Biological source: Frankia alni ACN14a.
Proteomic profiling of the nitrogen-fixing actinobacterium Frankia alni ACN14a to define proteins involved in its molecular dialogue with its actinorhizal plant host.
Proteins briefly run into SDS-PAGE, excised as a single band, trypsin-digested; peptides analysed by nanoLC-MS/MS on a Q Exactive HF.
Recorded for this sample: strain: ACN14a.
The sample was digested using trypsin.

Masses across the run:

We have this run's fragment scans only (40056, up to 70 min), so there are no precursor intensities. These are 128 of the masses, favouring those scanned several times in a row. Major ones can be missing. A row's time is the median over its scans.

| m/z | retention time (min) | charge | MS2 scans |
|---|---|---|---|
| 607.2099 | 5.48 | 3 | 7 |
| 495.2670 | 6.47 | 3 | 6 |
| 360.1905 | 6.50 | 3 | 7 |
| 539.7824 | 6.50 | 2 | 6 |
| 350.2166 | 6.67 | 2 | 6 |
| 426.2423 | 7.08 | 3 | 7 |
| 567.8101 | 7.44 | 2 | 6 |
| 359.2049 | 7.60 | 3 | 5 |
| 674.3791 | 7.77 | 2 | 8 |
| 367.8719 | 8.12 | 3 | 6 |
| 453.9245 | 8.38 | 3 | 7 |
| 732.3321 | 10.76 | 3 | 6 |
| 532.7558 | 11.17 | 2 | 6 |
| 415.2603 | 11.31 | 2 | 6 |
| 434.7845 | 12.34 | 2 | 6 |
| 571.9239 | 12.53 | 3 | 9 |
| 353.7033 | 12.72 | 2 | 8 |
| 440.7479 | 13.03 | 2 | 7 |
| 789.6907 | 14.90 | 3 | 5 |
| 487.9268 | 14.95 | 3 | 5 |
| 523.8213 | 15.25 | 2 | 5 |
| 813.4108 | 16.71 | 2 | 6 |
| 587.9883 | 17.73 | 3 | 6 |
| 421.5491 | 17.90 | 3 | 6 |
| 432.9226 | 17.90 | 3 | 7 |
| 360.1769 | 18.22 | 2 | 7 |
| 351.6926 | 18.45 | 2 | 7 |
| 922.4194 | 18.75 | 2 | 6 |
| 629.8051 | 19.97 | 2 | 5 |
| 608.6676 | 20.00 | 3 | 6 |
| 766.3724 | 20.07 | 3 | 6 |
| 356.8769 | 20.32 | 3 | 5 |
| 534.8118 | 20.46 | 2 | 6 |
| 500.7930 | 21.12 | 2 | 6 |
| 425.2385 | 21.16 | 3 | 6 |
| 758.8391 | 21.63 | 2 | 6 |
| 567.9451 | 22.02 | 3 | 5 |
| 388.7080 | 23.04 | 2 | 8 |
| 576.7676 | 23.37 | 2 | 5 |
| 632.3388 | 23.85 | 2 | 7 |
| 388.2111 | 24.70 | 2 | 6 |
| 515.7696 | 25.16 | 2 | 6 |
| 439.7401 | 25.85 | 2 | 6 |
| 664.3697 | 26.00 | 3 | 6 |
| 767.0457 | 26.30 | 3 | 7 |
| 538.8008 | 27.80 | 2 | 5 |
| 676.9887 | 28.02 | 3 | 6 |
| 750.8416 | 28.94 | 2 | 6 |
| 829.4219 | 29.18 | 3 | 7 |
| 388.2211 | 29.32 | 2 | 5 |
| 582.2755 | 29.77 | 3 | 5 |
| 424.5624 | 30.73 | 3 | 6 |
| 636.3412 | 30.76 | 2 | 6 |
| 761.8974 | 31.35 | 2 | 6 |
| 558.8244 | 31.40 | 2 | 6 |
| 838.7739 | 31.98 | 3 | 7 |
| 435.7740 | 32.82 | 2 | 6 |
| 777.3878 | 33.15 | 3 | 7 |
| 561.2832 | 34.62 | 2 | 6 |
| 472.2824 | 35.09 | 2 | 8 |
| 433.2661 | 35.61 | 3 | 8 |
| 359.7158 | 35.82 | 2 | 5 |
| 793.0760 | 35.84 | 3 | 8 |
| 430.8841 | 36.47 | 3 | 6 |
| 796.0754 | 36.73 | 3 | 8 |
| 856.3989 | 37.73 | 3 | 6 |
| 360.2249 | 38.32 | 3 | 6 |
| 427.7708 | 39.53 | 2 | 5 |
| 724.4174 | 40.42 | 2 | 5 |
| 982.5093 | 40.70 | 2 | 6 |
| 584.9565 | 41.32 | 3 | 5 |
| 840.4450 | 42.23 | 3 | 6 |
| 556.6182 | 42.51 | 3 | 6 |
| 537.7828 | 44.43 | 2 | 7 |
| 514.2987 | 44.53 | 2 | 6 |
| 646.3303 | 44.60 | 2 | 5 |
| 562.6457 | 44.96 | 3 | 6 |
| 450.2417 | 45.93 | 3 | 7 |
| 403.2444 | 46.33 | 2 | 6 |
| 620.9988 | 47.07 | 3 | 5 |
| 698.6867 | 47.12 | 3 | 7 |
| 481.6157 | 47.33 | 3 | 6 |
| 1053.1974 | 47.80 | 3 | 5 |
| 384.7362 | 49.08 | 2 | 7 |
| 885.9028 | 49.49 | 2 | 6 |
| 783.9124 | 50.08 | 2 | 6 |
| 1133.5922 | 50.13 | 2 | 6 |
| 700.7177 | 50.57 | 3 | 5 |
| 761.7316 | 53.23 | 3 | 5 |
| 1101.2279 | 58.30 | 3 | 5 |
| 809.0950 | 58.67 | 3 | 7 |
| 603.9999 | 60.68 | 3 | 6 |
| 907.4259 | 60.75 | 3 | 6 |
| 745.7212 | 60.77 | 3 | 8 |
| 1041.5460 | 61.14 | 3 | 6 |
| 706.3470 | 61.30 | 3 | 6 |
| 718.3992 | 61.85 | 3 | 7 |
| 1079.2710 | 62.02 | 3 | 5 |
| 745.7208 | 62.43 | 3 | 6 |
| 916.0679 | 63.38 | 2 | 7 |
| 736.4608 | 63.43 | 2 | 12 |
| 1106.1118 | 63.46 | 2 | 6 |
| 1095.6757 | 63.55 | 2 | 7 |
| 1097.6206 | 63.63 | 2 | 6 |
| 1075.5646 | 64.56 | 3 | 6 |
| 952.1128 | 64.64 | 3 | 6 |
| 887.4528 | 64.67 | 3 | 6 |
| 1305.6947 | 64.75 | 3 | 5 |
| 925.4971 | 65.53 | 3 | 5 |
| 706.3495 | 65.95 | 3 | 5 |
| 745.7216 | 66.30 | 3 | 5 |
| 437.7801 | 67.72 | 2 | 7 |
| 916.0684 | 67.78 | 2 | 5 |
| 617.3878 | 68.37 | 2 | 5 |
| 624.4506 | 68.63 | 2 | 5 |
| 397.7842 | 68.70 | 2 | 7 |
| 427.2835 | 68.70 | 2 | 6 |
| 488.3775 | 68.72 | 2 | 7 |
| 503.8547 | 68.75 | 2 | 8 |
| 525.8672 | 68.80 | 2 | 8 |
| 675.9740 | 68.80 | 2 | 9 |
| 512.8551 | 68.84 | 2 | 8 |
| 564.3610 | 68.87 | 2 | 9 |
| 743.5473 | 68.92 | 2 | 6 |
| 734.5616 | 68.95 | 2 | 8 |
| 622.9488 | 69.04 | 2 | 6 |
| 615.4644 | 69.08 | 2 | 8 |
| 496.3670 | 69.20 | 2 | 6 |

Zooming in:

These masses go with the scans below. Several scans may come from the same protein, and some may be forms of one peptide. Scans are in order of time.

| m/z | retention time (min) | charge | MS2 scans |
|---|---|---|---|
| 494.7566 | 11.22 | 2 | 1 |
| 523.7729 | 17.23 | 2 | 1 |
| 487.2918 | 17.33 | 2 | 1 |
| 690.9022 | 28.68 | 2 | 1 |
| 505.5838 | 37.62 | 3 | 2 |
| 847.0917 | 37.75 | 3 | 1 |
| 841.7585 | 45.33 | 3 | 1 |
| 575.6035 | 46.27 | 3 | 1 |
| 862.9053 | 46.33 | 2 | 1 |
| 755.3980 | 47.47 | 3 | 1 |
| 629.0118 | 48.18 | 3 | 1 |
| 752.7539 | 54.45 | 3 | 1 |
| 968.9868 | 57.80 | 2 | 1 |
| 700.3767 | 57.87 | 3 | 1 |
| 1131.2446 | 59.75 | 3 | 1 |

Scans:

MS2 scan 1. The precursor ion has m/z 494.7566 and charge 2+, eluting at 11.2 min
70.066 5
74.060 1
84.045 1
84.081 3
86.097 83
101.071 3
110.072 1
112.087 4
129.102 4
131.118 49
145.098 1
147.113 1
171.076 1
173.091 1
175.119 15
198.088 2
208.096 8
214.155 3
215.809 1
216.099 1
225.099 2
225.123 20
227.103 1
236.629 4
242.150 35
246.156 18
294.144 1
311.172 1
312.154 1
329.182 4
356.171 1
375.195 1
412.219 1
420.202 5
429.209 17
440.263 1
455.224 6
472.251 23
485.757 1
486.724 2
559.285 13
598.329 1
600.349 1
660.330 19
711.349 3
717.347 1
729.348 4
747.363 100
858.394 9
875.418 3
Likeliest peptide: LQSTSPEAR
Assignment confidence: very high
Source protein: MutT/nudix family protein (FRAAL4909, Q0RG39)
Peaks accounted for: {"y1 +R": 175.12, "y2 +A": 246.16, "y3 +E": 375.20, "y4 +P": 472.25, "y4++": 236.63, "y5 +S": 559.29, "y6 +T": 660.33, "y7 +S": 747.36, "y8 +Q": 875.42, "b2 +LQ": 242.15, "b3 +S": 329.18, "y4-NH3": 455.22, "y7-H2O": 729.35, "y8-NH3": 858.39, "y8-H2O++": 429.21, "b2-NH3": 225.12, "b3-H2O": 311.17, "b3-NH3": 312.15, "b4-H2O": 412.22, "a2": 214.16, "int(QS-H2O)": 198.09, "int(QS)": 216.10, "int(PE)": 227.10, "imm P": 70.07, "imm T": 74.06, "imm E-H2O": 84.05, "imm L/I": 86.10, "imm Q": 101.07, "imm R-NH3": 112.09}

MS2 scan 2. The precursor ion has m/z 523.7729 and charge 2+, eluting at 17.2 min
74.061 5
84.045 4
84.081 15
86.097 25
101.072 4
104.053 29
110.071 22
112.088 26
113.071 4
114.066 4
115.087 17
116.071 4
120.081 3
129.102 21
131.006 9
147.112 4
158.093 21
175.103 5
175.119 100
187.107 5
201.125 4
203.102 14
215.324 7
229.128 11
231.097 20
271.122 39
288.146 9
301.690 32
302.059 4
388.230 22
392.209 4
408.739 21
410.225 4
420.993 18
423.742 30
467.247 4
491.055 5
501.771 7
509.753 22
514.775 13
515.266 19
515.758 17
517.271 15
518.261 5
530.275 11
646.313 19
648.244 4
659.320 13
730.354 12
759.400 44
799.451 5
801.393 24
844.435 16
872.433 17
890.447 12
Likeliest peptide: MRIEEAAAR
Assignment confidence: very high
Source protein: methylmalonyl-CoA mutase (mutB, Q0RFZ8)
Peaks accounted for: {"y1 +R": 175.12, "y4 +AAA": 388.23, "y5 +E": 517.27, "y6 +E": 646.31, "y7 +I": 759.40, "b2 +MR": 288.15, "b4 +IE": 530.28, "b5 +E": 659.32, "b6 +A": 730.35, "b7 +A": 801.39, "b8 +A": 872.43, "y1-NH3": 158.09, "y2-NH3": 229.13, "b2-NH3": 271.12, "a8": 844.44, "parent-H2O++": 514.78, "parent-NH3++": 515.27, "imm E-H2O": 84.05, "imm L/I": 86.10, "imm M": 104.05, "imm R-NH3": 112.09}

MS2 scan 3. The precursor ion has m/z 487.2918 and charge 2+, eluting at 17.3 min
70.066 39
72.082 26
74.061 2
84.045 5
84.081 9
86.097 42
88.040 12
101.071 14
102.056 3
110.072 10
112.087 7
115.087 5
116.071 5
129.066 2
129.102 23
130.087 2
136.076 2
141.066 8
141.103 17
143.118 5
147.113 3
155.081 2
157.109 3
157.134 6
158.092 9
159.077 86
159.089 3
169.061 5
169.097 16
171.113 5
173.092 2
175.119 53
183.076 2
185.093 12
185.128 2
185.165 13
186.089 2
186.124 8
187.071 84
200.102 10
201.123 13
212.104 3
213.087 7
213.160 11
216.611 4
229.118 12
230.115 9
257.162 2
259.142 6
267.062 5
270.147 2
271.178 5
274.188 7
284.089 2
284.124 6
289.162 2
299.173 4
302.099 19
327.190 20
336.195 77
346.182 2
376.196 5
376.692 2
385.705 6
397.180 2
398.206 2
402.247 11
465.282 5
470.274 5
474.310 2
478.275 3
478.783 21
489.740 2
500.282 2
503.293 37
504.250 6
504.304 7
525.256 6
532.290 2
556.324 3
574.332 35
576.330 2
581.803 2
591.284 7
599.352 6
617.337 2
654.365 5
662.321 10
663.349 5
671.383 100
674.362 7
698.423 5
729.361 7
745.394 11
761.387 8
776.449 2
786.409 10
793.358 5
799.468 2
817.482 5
Likeliest peptide: RLTEVVTR
Assignment confidence: moderate
Source protein: HTH marR-type domain-containing protein (FRAAL6409, Q0RBZ8), if the peptide is right
Peaks accounted for: {"y1 +R": 175.12, "y4 +VVT": 474.31, "y7 +LTE": 817.48, "b4": 500.28, "b5 +V": 599.35, "b6 +V": 698.42, "b7 +T": 799.47, "y1-H2O": 157.11, "y1-NH3": 158.09, "y2-NH3": 259.14, "parent-NH3++": 478.78, "imm V": 72.08, "imm T": 74.06, "imm E-H2O": 84.05, "imm L/I": 86.10, "imm E": 102.06, "imm R-NH3": 112.09}
Likely also present: DADPATQVR [z=2] - b2 187.07, y2 274.19, b3 302.10, y3 402.25, y4 503.29, y5 574.33, y6 671.38, y7 786.41

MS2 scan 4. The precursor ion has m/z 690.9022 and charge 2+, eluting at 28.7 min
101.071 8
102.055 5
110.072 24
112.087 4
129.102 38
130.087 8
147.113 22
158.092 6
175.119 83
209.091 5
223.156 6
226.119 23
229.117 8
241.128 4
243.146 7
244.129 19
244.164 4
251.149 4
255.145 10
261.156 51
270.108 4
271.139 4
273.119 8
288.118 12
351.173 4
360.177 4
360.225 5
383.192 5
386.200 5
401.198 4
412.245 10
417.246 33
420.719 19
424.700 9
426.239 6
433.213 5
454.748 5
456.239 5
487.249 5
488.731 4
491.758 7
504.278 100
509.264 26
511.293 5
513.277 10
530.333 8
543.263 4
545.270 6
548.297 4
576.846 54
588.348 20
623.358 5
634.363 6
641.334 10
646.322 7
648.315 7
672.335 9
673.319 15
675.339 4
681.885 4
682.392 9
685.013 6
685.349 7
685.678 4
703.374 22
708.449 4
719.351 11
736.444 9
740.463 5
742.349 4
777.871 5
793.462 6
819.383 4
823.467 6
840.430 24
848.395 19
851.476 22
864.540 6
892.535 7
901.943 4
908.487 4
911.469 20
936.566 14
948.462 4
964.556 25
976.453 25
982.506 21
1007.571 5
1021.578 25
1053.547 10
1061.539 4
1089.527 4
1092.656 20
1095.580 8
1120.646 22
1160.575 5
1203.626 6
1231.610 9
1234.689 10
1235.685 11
Likeliest peptide: IDAGRQPLIGVNK
Assignment confidence: very high
Source protein: methylmalonyl-CoA mutase (mutB, Q0RFZ8)
Peaks accounted for: {"y1 +K": 147.11, "y2 +N": 261.16, "y3 +V": 360.23, "y4 +G": 417.25, "y5 +I": 530.33, "y7 +PL": 740.46, "y11++": 576.85, "y12++ +D": 634.36, "b2 +ID": 229.12, "b5 +AGR": 513.28, "b6 +Q": 641.33, "b8 +PL": 851.48, "b8++": 426.24, "b9 +I": 964.56, "b10 +G": 1021.58, "b10++": 511.29, "b11 +V": 1120.65, "b12 +N": 1234.69, "y1-H2O": 129.10, "y1-NH3": 130.09, "y2-H2O": 243.15, "y2-NH3": 244.13, "a9": 936.57, "a11": 1092.66, "parent-NH3++": 682.39, "int(GVN)": 271.14, "imm Q": 101.07, "imm R-NH3": 112.09, "b12 isotope": 1235.69}

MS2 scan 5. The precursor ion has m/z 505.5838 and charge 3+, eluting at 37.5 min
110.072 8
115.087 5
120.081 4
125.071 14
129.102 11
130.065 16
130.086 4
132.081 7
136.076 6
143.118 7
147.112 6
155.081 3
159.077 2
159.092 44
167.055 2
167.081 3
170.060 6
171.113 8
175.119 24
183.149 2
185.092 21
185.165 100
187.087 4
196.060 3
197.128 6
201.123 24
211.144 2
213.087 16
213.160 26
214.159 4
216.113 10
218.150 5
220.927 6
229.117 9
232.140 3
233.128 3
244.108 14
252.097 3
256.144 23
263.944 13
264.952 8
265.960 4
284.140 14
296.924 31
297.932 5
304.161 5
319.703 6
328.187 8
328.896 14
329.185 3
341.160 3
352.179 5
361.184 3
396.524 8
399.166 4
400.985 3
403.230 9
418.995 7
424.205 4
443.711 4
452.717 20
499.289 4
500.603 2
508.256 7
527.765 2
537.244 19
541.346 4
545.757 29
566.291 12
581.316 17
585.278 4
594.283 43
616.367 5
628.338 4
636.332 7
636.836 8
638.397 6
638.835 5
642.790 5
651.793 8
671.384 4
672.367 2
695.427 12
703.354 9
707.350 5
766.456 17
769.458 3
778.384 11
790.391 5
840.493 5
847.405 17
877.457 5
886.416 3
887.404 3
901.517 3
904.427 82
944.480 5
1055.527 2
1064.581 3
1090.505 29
Likeliest peptide: VIDPWGGSHYVER
Assignment confidence: very high
Source protein: methylmalonyl-CoA mutase (mutB, Q0RFZ8)
Peaks accounted for: {"y1 +R": 175.12, "y2 +E": 304.16, "y3 +V": 403.23, "y4 +Y": 566.29, "y5 +H": 703.35, "y5++": 352.18, "y6 +S": 790.39, "y7 +G": 847.41, "y7++": 424.21, "y8 +G": 904.43, "y8++": 452.72, "y9 +W": 1090.51, "y9++": 545.76, "y10++ +P": 594.28, "y10+++": 396.52, "y11++ +D": 651.79, "b2 +VI": 213.16, "b3 +D": 328.19, "y8-H2O": 886.42, "y8-NH3": 887.40, "y8-H2O++": 443.71, "y9-NH3++": 537.24, "y10-H2O++": 585.28, "y11-H2O++": 642.79, "b7-H2O": 707.35, "a2": 185.17, "int(DP-CO)": 185.09, "int(ID-CO)": 201.12, "int(DP)": 213.09, "int(WG-CO)": 216.11, "int(ID)": 229.12, "int(WG)": 244.11, "int(PW-CO)": 256.14, "int(PW)": 284.14, "int(PWG)": 341.16, "int(DPW)": 399.17, "imm H": 110.07, "imm Y": 136.08, "imm W": 159.09}

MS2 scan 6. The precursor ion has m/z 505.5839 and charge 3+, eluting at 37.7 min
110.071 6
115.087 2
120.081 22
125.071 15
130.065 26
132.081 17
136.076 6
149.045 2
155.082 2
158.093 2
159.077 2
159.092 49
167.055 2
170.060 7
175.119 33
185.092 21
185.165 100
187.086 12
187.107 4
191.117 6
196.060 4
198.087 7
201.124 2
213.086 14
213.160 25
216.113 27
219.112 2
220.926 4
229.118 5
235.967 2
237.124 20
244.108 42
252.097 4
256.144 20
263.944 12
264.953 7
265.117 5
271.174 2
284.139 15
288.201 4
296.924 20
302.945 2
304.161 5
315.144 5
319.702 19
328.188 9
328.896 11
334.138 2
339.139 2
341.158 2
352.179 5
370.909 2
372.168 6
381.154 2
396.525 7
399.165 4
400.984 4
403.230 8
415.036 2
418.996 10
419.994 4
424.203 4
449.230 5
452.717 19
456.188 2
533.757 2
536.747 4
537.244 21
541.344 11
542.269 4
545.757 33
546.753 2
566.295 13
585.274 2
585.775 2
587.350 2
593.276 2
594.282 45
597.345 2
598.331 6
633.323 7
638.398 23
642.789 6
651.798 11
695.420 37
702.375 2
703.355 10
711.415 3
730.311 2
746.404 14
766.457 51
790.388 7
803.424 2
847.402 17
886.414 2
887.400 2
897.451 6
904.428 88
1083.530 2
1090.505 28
Same precursor as scan 5 and at about the same time. Shared peaks include that scan's y7++, y8, y8++, y9, y9++, y10++, y10+++ and y11++.
Likeliest peptide: VIDPWGGSHYVER
Assignment confidence: very high
Source protein: methylmalonyl-CoA mutase (mutB, Q0RFZ8)
Peaks accounted for: {"y1 +R": 175.12, "y2 +E": 304.16, "y3 +V": 403.23, "y4 +Y": 566.30, "y5 +H": 703.36, "y5++": 352.18, "y6 +S": 790.39, "y7 +G": 847.40, "y7++": 424.20, "y8 +G": 904.43, "y8++": 452.72, "y9 +W": 1090.51, "y9++": 545.76, "y10++ +P": 594.28, "y10+++": 396.53, "y11++ +D": 651.80, "b2 +VI": 213.16, "b3 +D": 328.19, "y1-NH3": 158.09, "y8-H2O": 886.41, "y8-NH3": 887.40, "y9-H2O++": 536.75, "y9-NH3++": 537.24, "y10-H2O++": 585.27, "y10-NH3++": 585.78, "y11-H2O++": 642.79, "a2": 185.17, "int(DP-CO)": 185.09, "int(ID-CO)": 201.12, "int(DP)": 213.09, "int(WG-CO)": 216.11, "int(ID)": 229.12, "int(WG)": 244.11, "int(PW-CO)": 256.14, "int(PW)": 284.14, "int(GGSH)": 339.14, "int(PWG)": 341.16, "int(DPW)": 399.17, "int(DPWG)": 456.19, "imm H": 110.07, "imm Y": 136.08, "imm W": 159.09}

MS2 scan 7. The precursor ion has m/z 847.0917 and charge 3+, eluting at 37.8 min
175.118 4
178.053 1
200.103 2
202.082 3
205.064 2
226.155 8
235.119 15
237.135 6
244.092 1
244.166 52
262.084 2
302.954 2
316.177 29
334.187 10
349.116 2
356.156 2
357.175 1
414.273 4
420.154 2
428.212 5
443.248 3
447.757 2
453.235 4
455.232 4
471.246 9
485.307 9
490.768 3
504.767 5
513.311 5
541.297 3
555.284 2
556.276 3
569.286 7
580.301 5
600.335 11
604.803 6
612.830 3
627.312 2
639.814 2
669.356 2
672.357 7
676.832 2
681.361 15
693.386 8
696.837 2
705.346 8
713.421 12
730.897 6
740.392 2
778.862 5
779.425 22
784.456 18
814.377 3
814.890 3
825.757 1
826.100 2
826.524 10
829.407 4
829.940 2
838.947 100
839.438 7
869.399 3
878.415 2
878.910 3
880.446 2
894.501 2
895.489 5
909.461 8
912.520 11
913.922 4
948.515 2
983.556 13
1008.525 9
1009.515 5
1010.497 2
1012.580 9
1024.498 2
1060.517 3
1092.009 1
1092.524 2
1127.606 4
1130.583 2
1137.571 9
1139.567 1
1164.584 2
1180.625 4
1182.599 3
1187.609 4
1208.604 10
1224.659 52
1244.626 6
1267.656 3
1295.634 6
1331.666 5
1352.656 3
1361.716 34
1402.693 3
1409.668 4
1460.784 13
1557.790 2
Likeliest peptide: KAWGHISEVEASGGM[+15.9949]AQAIDAGIPK
Assignment confidence: very high
Source protein: methylmalonyl-CoA mutase (mutB, Q0RFZ8)
Peaks accounted for: {"y2 +PK": 244.17, "y4 +GI": 414.27, "y5 +A": 485.31, "y6 +D": 600.34, "y7 +I": 713.42, "y8 +A": 784.46, "y9 +Q": 912.52, "y10 +A": 983.56, "y11 +M[+15.9949]": 1130.58, "y12 +G": 1187.61, "y13 +G": 1244.63, "y14 +S": 1331.67, "y15 +A": 1402.69, "y18++ +EVE": 880.45, "b4": 443.25, "b5 +H": 580.30, "b6 +I": 693.39, "b8 +SE": 909.46, "b8++": 455.23, "b9 +V": 1008.53, "b9++": 504.77, "b10 +E": 1137.57, "b10++": 569.29, "b11 +A": 1208.60, "b11++": 604.80, "b12 +S": 1295.63, "b13 +G": 1352.66, "b13++": 676.83, "b14 +G": 1409.67, "b14++": 705.35, "b15++ +M[+15.9949]": 778.86, "b16++ +A": 814.38, "b17++ +Q": 878.42, "b18++ +A": 913.92, "b22++": 1092.01, "y2-H2O": 226.16, "y9-H2O": 894.50, "y9-NH3": 895.49, "y9-H2O++": 447.76, "y13-CH4SO": 1180.63, "y14-CH4SO": 1267.66, "b12-NH3++": 639.81, "b14-NH3++": 696.84, "b17-H2O++": 869.40, "b23-H2O++": 1139.57, "parent-CH4SO+++": 825.76, "int(SGG)": 202.08, "int(DAG)": 244.09, "int(GGM[+15.9949])": 262.08, "int(SGGM[+15.9949])": 349.12, "int(IDAG)": 357.18, "int(QAID)": 428.21, "b17++ isotope": 878.91}
Likely also present: HPVHPDADLSLPGLAR [z=2] - y1 175.12, b2 235.12, b3 334.19, b4 471.25, y5 513.31, y10 1012.58, y11 1127.61, y12 1224.66, y13 1361.72, y14 1460.78

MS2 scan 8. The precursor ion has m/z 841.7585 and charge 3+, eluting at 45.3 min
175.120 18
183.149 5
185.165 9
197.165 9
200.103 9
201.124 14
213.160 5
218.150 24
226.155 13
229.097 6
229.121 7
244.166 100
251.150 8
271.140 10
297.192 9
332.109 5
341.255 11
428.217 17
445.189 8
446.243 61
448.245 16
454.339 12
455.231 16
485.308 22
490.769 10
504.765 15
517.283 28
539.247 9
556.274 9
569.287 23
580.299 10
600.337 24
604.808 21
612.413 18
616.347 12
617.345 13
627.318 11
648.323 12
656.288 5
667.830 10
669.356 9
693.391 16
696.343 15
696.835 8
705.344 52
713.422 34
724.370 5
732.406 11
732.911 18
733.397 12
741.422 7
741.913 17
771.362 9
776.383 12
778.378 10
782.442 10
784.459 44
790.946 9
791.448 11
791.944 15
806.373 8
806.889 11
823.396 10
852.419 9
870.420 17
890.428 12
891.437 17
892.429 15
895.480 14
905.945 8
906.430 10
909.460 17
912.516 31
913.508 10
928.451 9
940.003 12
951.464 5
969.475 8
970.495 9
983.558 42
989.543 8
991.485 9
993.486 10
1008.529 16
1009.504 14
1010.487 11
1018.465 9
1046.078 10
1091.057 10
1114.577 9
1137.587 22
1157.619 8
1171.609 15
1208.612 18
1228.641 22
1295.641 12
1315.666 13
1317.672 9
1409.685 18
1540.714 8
Relative to scan 7, this peptide measures about 16.00 Da lighter. Shared peaks include scan 7's b14++, y2, y5, y6, y7, y8, y9 and y10. Moved by the same mass, divided by the ion's charge: scan 7's b16++ to 806.37, b17++ to 870.42, y11 to 1114.58, y12 to 1171.61, y13 to 1228.64.
Likeliest peptide: KAWGHISEVEASGGMAQAIDAGIPK
Assignment confidence: very high
Source protein: methylmalonyl-CoA mutase (mutB, Q0RFZ8)
Peaks accounted for: {"y2 +PK": 244.17, "y5 +AGI": 485.31, "y6 +D": 600.34, "y7 +I": 713.42, "y8 +A": 784.46, "y9 +Q": 912.52, "y10 +A": 983.56, "y11 +M": 1114.58, "y12 +G": 1171.61, "y13 +G": 1228.64, "y14 +S": 1315.67, "b5": 580.30, "b6 +I": 693.39, "b8 +SE": 909.46, "b8++": 455.23, "b9 +V": 1008.53, "b9++": 504.77, "b10 +E": 1137.59, "b10++": 569.29, "b11 +A": 1208.61, "b11++": 604.81, "b12 +S": 1295.64, "b12++": 648.32, "b14 +GG": 1409.69, "b14++": 705.34, "b15 +M": 1540.71, "b16++ +A": 806.37, "b17++ +Q": 870.42, "b18++ +A": 905.95, "y2-H2O": 226.16, "y9-NH3": 895.48, "y9-NH3++": 448.25, "b8-H2O": 891.44, "b8-NH3": 892.43, "b13-H2O++": 667.83, "b14-H2O++": 696.34, "b14-NH3++": 696.84, "int(AQ)": 200.10, "int(IS)": 201.12, "int(EV)": 229.12, "int(HI)": 251.15, "int(AQA)": 271.14, "int(QAID)": 428.22}

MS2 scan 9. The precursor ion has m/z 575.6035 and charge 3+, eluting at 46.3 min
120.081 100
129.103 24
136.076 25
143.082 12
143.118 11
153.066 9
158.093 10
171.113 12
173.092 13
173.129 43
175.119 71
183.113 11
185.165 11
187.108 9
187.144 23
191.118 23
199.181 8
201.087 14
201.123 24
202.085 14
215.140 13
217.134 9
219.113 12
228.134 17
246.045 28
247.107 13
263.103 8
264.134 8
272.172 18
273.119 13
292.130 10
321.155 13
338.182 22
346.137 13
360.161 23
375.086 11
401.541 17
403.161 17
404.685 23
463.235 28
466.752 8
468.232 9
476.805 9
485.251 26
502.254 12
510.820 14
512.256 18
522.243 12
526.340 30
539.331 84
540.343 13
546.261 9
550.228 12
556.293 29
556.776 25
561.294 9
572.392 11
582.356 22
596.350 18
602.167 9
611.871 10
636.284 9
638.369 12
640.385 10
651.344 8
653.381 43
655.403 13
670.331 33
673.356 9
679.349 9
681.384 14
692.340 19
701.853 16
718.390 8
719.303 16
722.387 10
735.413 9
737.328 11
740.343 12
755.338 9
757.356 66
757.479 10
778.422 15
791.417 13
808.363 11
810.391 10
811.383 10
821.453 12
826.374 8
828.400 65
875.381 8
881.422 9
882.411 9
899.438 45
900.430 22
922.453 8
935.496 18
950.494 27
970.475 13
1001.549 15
Likeliest peptide: QYAGFSTAAASNAFYR
Assignment confidence: very high
Source protein: methylmalonyl-CoA mutase (mutB, Q0RFZ8)
Peaks accounted for: {"y1 +R": 175.12, "y2 +Y": 338.18, "y3 +F": 485.25, "y4 +A": 556.29, "y5 +N": 670.33, "y7 +AS": 828.40, "y8 +A": 899.44, "y9 +A": 970.48, "b2 +QY": 292.13, "b7": 755.34, "b8 +A": 826.37, "y1-NH3": 158.09, "y2-NH3": 321.16, "y6-NH3": 740.34, "y7-H2O": 810.39, "y8-H2O": 881.42, "y8-NH3": 882.41, "b3-NH3": 346.14, "b4-NH3": 403.16, "b5-NH3": 550.23, "b6-H2O": 636.28, "b7-H2O": 737.33, "b8-H2O": 808.36, "a2": 264.13, "int(ASN)": 273.12, "imm F": 120.08, "imm Y": 136.08}

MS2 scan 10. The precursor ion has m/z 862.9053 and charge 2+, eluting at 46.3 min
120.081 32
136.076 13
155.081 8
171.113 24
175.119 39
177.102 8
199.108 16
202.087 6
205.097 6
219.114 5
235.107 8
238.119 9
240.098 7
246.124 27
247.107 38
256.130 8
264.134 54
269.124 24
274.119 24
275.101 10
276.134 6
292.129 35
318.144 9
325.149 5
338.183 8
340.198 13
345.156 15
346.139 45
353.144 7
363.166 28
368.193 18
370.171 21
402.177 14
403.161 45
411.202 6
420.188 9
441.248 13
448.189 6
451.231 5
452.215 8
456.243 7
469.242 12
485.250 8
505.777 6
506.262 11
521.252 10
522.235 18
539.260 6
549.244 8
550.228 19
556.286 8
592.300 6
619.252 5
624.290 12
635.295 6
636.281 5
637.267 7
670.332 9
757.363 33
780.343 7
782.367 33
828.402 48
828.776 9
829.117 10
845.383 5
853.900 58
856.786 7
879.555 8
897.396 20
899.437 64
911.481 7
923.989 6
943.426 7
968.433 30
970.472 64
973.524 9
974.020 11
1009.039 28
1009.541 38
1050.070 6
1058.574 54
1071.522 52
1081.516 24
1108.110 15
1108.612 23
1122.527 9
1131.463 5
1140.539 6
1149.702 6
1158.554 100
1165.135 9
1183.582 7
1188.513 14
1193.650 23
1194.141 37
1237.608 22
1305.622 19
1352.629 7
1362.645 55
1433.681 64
Same neutral mass as scan 9, at another charge and at about the same time. Shared peaks include scan 9's y1, y2, y3, y4, y5, y7, y8 and y9.
Likeliest peptide: QYAGFSTAAASNAFYR
Assignment confidence: very high
Source protein: methylmalonyl-CoA mutase (mutB, Q0RFZ8)
Peaks accounted for: {"y1 +R": 175.12, "y2 +Y": 338.18, "y3 +F": 485.25, "y4 +A": 556.29, "y5 +N": 670.33, "y6 +S": 757.36, "y7 +A": 828.40, "y8 +A": 899.44, "y9 +A": 970.47, "y10 +T": 1071.52, "y11 +S": 1158.55, "y12 +F": 1305.62, "y13 +G": 1362.65, "y14 +A": 1433.68, "b2 +QY": 292.13, "b3 +A": 363.17, "b4 +G": 420.19, "y4-NH3": 539.26, "y11-H2O": 1140.54, "b2-H2O": 274.12, "b2-NH3": 275.10, "b3-H2O": 345.16, "b3-NH3": 346.14, "b4-H2O": 402.18, "b4-NH3": 403.16, "b5-H2O": 549.24, "b5-NH3": 550.23, "b6-H2O": 636.28, "b6-NH3": 637.27, "a2": 264.13, "parent-H2O++": 853.90, "int(GF-CO)": 177.10, "int(GF)": 205.10, "int(AF)": 219.11, "int(YA)": 235.11, "int(AGF)": 276.13, "imm F": 120.08, "imm Y": 136.08}
Likely also present: TPGNVVAVRPLKDGVIADFETTER [z=3] - b2 199.11, b3 256.13, b4 370.17, b5 469.24, y5 635.30, y6 782.37, y7 897.40, y8 968.43, y9 1081.52, y11 1237.61, y12 1352.63

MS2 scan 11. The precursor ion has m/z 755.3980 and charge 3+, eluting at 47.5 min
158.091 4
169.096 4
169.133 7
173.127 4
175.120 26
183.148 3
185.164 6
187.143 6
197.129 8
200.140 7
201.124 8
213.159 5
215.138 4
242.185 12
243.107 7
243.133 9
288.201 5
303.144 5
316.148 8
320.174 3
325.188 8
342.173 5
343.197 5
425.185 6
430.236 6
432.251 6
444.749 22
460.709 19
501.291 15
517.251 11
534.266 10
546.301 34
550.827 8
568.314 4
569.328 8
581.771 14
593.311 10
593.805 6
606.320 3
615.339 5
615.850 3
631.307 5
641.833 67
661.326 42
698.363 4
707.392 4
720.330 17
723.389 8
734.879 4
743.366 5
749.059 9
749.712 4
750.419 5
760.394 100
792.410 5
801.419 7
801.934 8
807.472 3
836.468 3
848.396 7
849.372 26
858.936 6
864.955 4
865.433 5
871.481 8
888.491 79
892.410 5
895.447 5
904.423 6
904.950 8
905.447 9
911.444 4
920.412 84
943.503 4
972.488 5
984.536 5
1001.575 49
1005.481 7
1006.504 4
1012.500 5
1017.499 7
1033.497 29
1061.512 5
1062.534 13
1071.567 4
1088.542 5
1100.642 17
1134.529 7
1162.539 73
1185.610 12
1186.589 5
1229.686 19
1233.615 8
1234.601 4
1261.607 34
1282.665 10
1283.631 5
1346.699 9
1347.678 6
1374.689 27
Likeliest peptide: YRVDADEAIEVLKVDNSAVR picked at isotope +2
Assignment confidence: very high
Source protein: methylmalonyl-CoA mutase (mutB, Q0RFZ8)
Peaks accounted for: {"y1 +R": 175.12, "y5": 546.30, "y6 +D": 661.33, "y7 +V": 760.39, "y8 +K": 888.49, "y8++": 444.75, "y9 +L": 1001.58, "y9++": 501.29, "y10 +V": 1100.64, "y10++": 550.83, "y11 +E": 1229.69, "y16++": 864.96, "b2 +YR": 320.17, "b4 +VD": 534.27, "b6 +AD": 720.33, "b7 +E": 849.37, "b8 +A": 920.41, "b8++": 460.71, "b9 +I": 1033.50, "b9++": 517.25, "b10 +E": 1162.54, "b10++": 581.77, "b11 +V": 1261.61, "b11++": 631.31, "b12 +L": 1374.69, "b15++ +KVD": 858.94, "y1-NH3": 158.09, "y7-NH3": 743.37, "b2-NH3": 303.14, "a8": 892.41, "a11": 1233.62, "a12": 1346.70, "parent-NH3+++": 749.06, "int(VL-CO)": 185.16, "int(VL)": 213.16, "int(IE-CO)": 215.14, "int(LK)": 242.19, "int(IE)": 243.13, "int(KVD)": 343.20}

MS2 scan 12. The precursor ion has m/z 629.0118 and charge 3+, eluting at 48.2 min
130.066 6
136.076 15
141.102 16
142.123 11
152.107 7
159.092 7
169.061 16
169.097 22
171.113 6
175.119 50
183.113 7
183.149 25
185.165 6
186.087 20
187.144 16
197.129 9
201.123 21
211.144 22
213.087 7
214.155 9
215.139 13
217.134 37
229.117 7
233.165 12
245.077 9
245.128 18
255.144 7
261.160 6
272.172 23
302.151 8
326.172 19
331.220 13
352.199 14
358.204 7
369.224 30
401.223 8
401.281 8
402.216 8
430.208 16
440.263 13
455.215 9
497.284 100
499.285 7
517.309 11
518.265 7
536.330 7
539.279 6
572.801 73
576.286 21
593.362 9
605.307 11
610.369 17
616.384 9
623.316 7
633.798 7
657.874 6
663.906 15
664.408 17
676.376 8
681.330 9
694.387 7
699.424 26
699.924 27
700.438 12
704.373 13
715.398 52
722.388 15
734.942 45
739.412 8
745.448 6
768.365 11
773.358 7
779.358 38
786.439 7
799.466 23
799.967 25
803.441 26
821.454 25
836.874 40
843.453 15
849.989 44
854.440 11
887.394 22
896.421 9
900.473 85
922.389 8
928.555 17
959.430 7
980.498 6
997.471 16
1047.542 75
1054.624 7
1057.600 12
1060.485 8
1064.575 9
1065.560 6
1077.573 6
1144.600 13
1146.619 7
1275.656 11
Likeliest peptide: EVASVHVVPLDELGAPPR
Assignment confidence: very high
Source protein: MutT/nudix family protein (FRAAL4909, Q0RG39)
Peaks accounted for: {"y1 +R": 175.12, "y2 +P": 272.17, "y3 +P": 369.22, "y4 +A": 440.26, "y5 +G": 497.28, "y6 +L": 610.37, "y7 +E": 739.41, "y8 +D": 854.44, "y10 +PL": 1064.58, "b2 +EV": 229.12, "b6": 623.32, "b7 +V": 722.39, "b8 +V": 821.45, "b11 +PLD": 1146.62, "b12 +E": 1275.66, "y2-NH3": 255.14, "y3-NH3": 352.20, "y10-NH3": 1047.54, "b6-H2O": 605.31, "b7-H2O": 704.37, "b8-H2O": 803.44, "a2": 201.12, "a7": 694.39, "int(PLD)": 326.17, "int(PLDE)": 455.22}

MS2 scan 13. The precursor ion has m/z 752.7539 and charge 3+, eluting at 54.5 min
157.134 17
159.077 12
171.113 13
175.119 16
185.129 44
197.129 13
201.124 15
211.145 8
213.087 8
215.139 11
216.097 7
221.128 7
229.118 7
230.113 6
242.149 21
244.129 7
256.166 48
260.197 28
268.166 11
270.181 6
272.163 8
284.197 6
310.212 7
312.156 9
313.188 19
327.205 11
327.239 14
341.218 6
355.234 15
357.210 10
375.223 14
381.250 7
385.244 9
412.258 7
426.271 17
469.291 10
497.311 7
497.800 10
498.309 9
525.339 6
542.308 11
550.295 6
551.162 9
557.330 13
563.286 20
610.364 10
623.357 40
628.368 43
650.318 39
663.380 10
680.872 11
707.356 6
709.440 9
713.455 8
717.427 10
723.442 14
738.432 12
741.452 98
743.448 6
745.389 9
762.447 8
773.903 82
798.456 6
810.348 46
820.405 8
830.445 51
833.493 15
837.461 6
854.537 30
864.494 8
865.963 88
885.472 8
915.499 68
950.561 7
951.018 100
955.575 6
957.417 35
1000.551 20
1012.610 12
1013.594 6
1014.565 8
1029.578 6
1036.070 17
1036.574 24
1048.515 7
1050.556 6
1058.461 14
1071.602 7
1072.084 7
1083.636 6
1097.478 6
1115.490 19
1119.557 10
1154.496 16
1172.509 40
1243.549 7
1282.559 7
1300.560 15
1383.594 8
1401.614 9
Likeliest peptide: LAAVAVALGEDAQGRPSFLLTR picked at isotope +1
Assignment confidence: very high
Source protein: MutT/nudix family protein (FRAAL4909, Q0RG39)
Peaks accounted for: {"y1 +R": 175.12, "y7": 833.49, "y11++": 623.36, "y12++ +D": 680.87, "y13++ +E": 745.39, "y14++ +G": 773.90, "y15++ +L": 830.45, "y16++ +A": 865.96, "y17++ +V": 915.50, "y18++ +A": 951.02, "y19++ +V": 1000.55, "y20++ +A": 1036.07, "b2 +LA": 185.13, "b3 +A": 256.17, "b4 +V": 355.23, "b5 +A": 426.27, "b6 +V": 525.34, "y9-NH3": 1029.58, "a2": 157.13, "a4": 327.24, "int(AAV)": 242.15, "int(VAV)": 270.18, "int(VAL)": 284.20, "int(AAVA)": 313.19, "int(AVAV)": 341.22, "y20++ isotope": 1036.57}

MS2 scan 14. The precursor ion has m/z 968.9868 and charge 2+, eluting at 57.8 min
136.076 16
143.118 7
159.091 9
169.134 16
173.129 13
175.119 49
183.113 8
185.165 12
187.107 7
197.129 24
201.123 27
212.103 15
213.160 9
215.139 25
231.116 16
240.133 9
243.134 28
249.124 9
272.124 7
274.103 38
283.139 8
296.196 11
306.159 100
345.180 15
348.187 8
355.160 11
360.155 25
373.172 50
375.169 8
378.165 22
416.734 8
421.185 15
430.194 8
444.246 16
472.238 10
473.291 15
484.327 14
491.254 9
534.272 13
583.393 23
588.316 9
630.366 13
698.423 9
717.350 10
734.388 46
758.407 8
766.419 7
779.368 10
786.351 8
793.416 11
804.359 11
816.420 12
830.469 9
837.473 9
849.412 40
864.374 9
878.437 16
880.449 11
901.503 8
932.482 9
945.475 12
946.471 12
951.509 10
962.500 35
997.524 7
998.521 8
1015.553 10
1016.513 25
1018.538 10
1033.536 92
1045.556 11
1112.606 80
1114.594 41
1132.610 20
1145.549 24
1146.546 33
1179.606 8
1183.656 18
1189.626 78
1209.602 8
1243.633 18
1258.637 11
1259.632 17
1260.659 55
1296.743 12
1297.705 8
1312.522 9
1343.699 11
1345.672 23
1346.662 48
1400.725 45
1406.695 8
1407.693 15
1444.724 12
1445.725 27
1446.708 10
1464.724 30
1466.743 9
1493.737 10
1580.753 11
Likeliest peptide: VTGDVGM[+15.9949]AGVAIDSILDMR picked at isotope +1
Assignment confidence: very high
Source protein: methylmalonyl-CoA mutase (mutB, Q0RFZ8)
Peaks accounted for: {"y1 +R": 175.12, "y2 +M": 306.16, "y3 +D": 421.19, "y4 +L": 534.27, "y6 +SI": 734.39, "y7 +D": 849.41, "y8 +I": 962.50, "y9 +A": 1033.54, "y10 +V": 1132.61, "y11 +G": 1189.63, "y12 +A": 1260.66, "y13 +M[+15.9949]": 1407.69, "y14 +G": 1464.72, "b2 +VT": 201.12, "b4 +GD": 373.17, "b5 +V": 472.24, "b9": 804.36, "y8-NH3": 945.48, "y9-NH3": 1016.51, "y10-H2O": 1114.59, "y12-NH3": 1243.63, "y13-CH4SO": 1343.70, "y14-CH4SO": 1400.73, "y14-H2O": 1446.71, "b2-H2O": 183.11, "b3-H2O": 240.13, "b4-H2O": 355.16, "b9-H2O": 786.35, "a2": 173.13, "a4": 345.18, "a5": 444.25, "int(GDV)": 272.12, "int(TGD)": 274.10, "int(VGM[+15.9949]A)": 375.17, "y8-NH3 isotope": 946.47}

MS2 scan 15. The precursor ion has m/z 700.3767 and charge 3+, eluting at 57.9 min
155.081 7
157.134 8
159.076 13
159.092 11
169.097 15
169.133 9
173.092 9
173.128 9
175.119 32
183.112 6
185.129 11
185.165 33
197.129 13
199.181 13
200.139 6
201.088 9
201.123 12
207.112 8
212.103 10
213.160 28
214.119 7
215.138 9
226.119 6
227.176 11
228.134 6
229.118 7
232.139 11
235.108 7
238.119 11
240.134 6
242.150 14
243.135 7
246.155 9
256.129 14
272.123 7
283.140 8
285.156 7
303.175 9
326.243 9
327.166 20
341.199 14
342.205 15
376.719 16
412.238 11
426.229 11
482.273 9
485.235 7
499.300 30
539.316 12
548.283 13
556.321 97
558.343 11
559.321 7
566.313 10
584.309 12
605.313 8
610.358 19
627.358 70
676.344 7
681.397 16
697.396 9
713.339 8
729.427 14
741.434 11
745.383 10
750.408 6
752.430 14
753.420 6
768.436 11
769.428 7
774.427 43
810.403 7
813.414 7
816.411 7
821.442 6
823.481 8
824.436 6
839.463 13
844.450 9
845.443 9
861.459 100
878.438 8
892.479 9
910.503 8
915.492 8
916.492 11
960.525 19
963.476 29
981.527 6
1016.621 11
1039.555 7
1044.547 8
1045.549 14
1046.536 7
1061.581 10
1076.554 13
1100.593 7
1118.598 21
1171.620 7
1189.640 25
Likeliest peptide: ASPASAVLAAAAGTVSFAGPVAGR
Assignment confidence: very high
Source protein: Peptidase (Partial match) (FRAAL5781, Q0RDQ3)
Peaks accounted for: {"y1 +R": 175.12, "y2 +G": 232.14, "y3 +A": 303.18, "y5 +PV": 499.30, "y6 +G": 556.32, "y7 +A": 627.36, "y8 +F": 774.43, "y9 +S": 861.46, "y10 +V": 960.53, "y11 +T": 1061.58, "y12 +G": 1118.60, "y13 +A": 1189.64, "b2 +AS": 159.08, "b3 +P": 256.13, "b4 +A": 327.17, "b6 +SA": 485.24, "b7 +V": 584.31, "b8 +L": 697.40, "b9 +A": 768.44, "b10 +A": 839.46, "b11 +A": 910.50, "b12 +A": 981.53, "y5-NH3": 482.27, "y11-NH3": 1044.55, "y12-H2O": 1100.59, "y13-H2O": 1171.62, "b3-H2O": 238.12, "b9-H2O": 750.41, "b10-H2O": 821.44, "b11-H2O": 892.48, "a3": 228.13, "int(GP)": 155.08, "int(LA-CO)": 157.13, "int(PA)": 169.10, "int(PV-CO)": 169.13, "int(TV-CO)": 173.13, "int(TV-H2O)": 183.11, "int(LA)": 185.13, "int(VL-CO)": 185.17, "int(PV)": 197.13, "int(TV)": 201.12, "int(SF-CO)": 207.11, "int(VL)": 213.16, "int(AAA)": 214.12, "int(AGP)": 226.12, "int(SF)": 235.11, "int(AAAA)": 285.16, "int(PASAVL)": 539.32}

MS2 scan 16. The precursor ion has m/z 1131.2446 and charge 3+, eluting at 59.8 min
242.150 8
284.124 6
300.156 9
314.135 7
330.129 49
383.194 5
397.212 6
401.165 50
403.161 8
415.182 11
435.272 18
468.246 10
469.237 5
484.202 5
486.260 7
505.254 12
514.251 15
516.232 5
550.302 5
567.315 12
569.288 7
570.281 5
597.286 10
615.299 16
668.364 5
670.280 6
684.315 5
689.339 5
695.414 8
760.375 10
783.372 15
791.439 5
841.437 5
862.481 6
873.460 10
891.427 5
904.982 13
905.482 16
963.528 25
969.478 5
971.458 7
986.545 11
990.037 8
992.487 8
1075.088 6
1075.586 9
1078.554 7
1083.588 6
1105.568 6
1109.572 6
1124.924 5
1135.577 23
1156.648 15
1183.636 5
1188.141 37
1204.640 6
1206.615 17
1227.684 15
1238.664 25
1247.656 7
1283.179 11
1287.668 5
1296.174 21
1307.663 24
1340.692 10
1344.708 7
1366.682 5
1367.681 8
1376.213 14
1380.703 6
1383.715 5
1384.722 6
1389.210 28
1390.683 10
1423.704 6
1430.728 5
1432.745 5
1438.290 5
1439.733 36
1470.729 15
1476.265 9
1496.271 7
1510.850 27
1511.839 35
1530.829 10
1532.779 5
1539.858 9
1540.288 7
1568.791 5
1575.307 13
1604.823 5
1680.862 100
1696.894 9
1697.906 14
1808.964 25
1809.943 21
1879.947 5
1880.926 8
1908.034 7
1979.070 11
Likeliest peptide: DVDALTWDTPEGIAVKPLYTAGDTAQLDFLR
Assignment confidence: very high
Source protein: methylmalonyl-CoA mutase (mutB, Q0RFZ8)
Peaks accounted for: {"y3 +FLR": 435.27, "y4 +D": 550.30, "y6 +QL": 791.44, "y7 +A": 862.48, "y8 +T": 963.53, "y9 +D": 1078.55, "y10 +G": 1135.58, "y11 +A": 1206.62, "y12 +T": 1307.66, "y13 +Y": 1470.73, "y15 +PL": 1680.86, "y16 +K": 1808.96, "y16++": 904.98, "y17 +V": 1908.03, "y18 +A": 1979.07, "y18++": 990.04, "y20++ +GI": 1075.09, "y22++ +PE": 1188.14, "y23++ +T": 1238.66, "y24++ +D": 1296.17, "y25++ +W": 1389.21, "y26++ +T": 1439.73, "y27++ +L": 1496.27, "b3 +DVD": 330.13, "b4 +A": 401.17, "b5 +L": 514.25, "b6 +T": 615.30, "y24-NH3++": 1287.67, "y25-NH3++": 1380.70, "y26-H2O++": 1430.73, "b6-H2O": 597.29, "b7-H2O": 783.37, "a5": 486.26, "int(PEG)": 284.12, "int(DAL)": 300.16, "int(DTP)": 314.14, "int(TWD)": 403.16, "int(PEGIA)": 468.25, "int(PEGIAV)": 567.32, "y16++ isotope": 905.48, "y20++ isotope": 1075.59}
Likely also present: QLAGFADERPAGVAGPGVGEPSVAGLLLAEAAGWR [z=3] - b2 242.15, y6 689.34, y7 760.38, y8 873.46, y9 986.55, y11 1156.65, y12 1227.68, y15 1510.85

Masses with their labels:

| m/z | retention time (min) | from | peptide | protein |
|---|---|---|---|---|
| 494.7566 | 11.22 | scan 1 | LQSTSPEAR | MutT/nudix family protein (Q0RG39) |
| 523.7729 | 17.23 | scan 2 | MRIEEAAAR | mutB |
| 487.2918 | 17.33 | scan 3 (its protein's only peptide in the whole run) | RLTEVVTR (uncertain) | HTH marR-type domain-containing protein (Q0RBZ8), if the peptide is right (rests on one peptide) |
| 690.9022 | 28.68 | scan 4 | IDAGRQPLIGVNK | mutB |
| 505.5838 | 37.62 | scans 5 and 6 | VIDPWGGSHYVER | mutB |
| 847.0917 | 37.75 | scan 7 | KAWGHISEVEASGGM[+15.9949]AQAIDAGIPK | mutB |
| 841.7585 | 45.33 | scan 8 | KAWGHISEVEASGGMAQAIDAGIPK | mutB |
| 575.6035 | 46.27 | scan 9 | QYAGFSTAAASNAFYR | mutB |
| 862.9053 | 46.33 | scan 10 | QYAGFSTAAASNAFYR | mutB |
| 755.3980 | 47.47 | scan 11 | YRVDADEAIEVLKVDNSAVR picked at isotope +2 | mutB |
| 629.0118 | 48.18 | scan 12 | EVASVHVVPLDELGAPPR | MutT/nudix family protein (Q0RG39) |
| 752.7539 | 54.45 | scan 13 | LAAVAVALGEDAQGRPSFLLTR picked at isotope +1 | MutT/nudix family protein (Q0RG39) |
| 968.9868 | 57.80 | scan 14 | VTGDVGM[+15.9949]AGVAIDSILDMR picked at isotope +1 | mutB |
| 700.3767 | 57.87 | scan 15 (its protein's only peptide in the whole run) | ASPASAVLAAAAGTVSFAGPVAGR | Peptidase (Partial match) (Q0RDQ3) (rests on one peptide) |
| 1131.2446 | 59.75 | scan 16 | DVDALTWDTPEGIAVKPLYTAGDTAQLDFLR | mutB |

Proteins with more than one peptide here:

- Scans 1, 12 and 13: 3 peptides of MutT/nudix family protein (FRAAL4909, Q0RG39). These scans cover residues 42-63 and 135-161 of its 216 residues.
- Scans 2, 4, 5, 6, 7, 8, 9, 10, 11, 14 and 16: 8 peptides of methylmalonyl-CoA mutase (mutB, Q0RFZ8). These scans cover residues 28-58, 84-99, 128-146, 395-407, 415-448 and 453-485 of its 731 residues.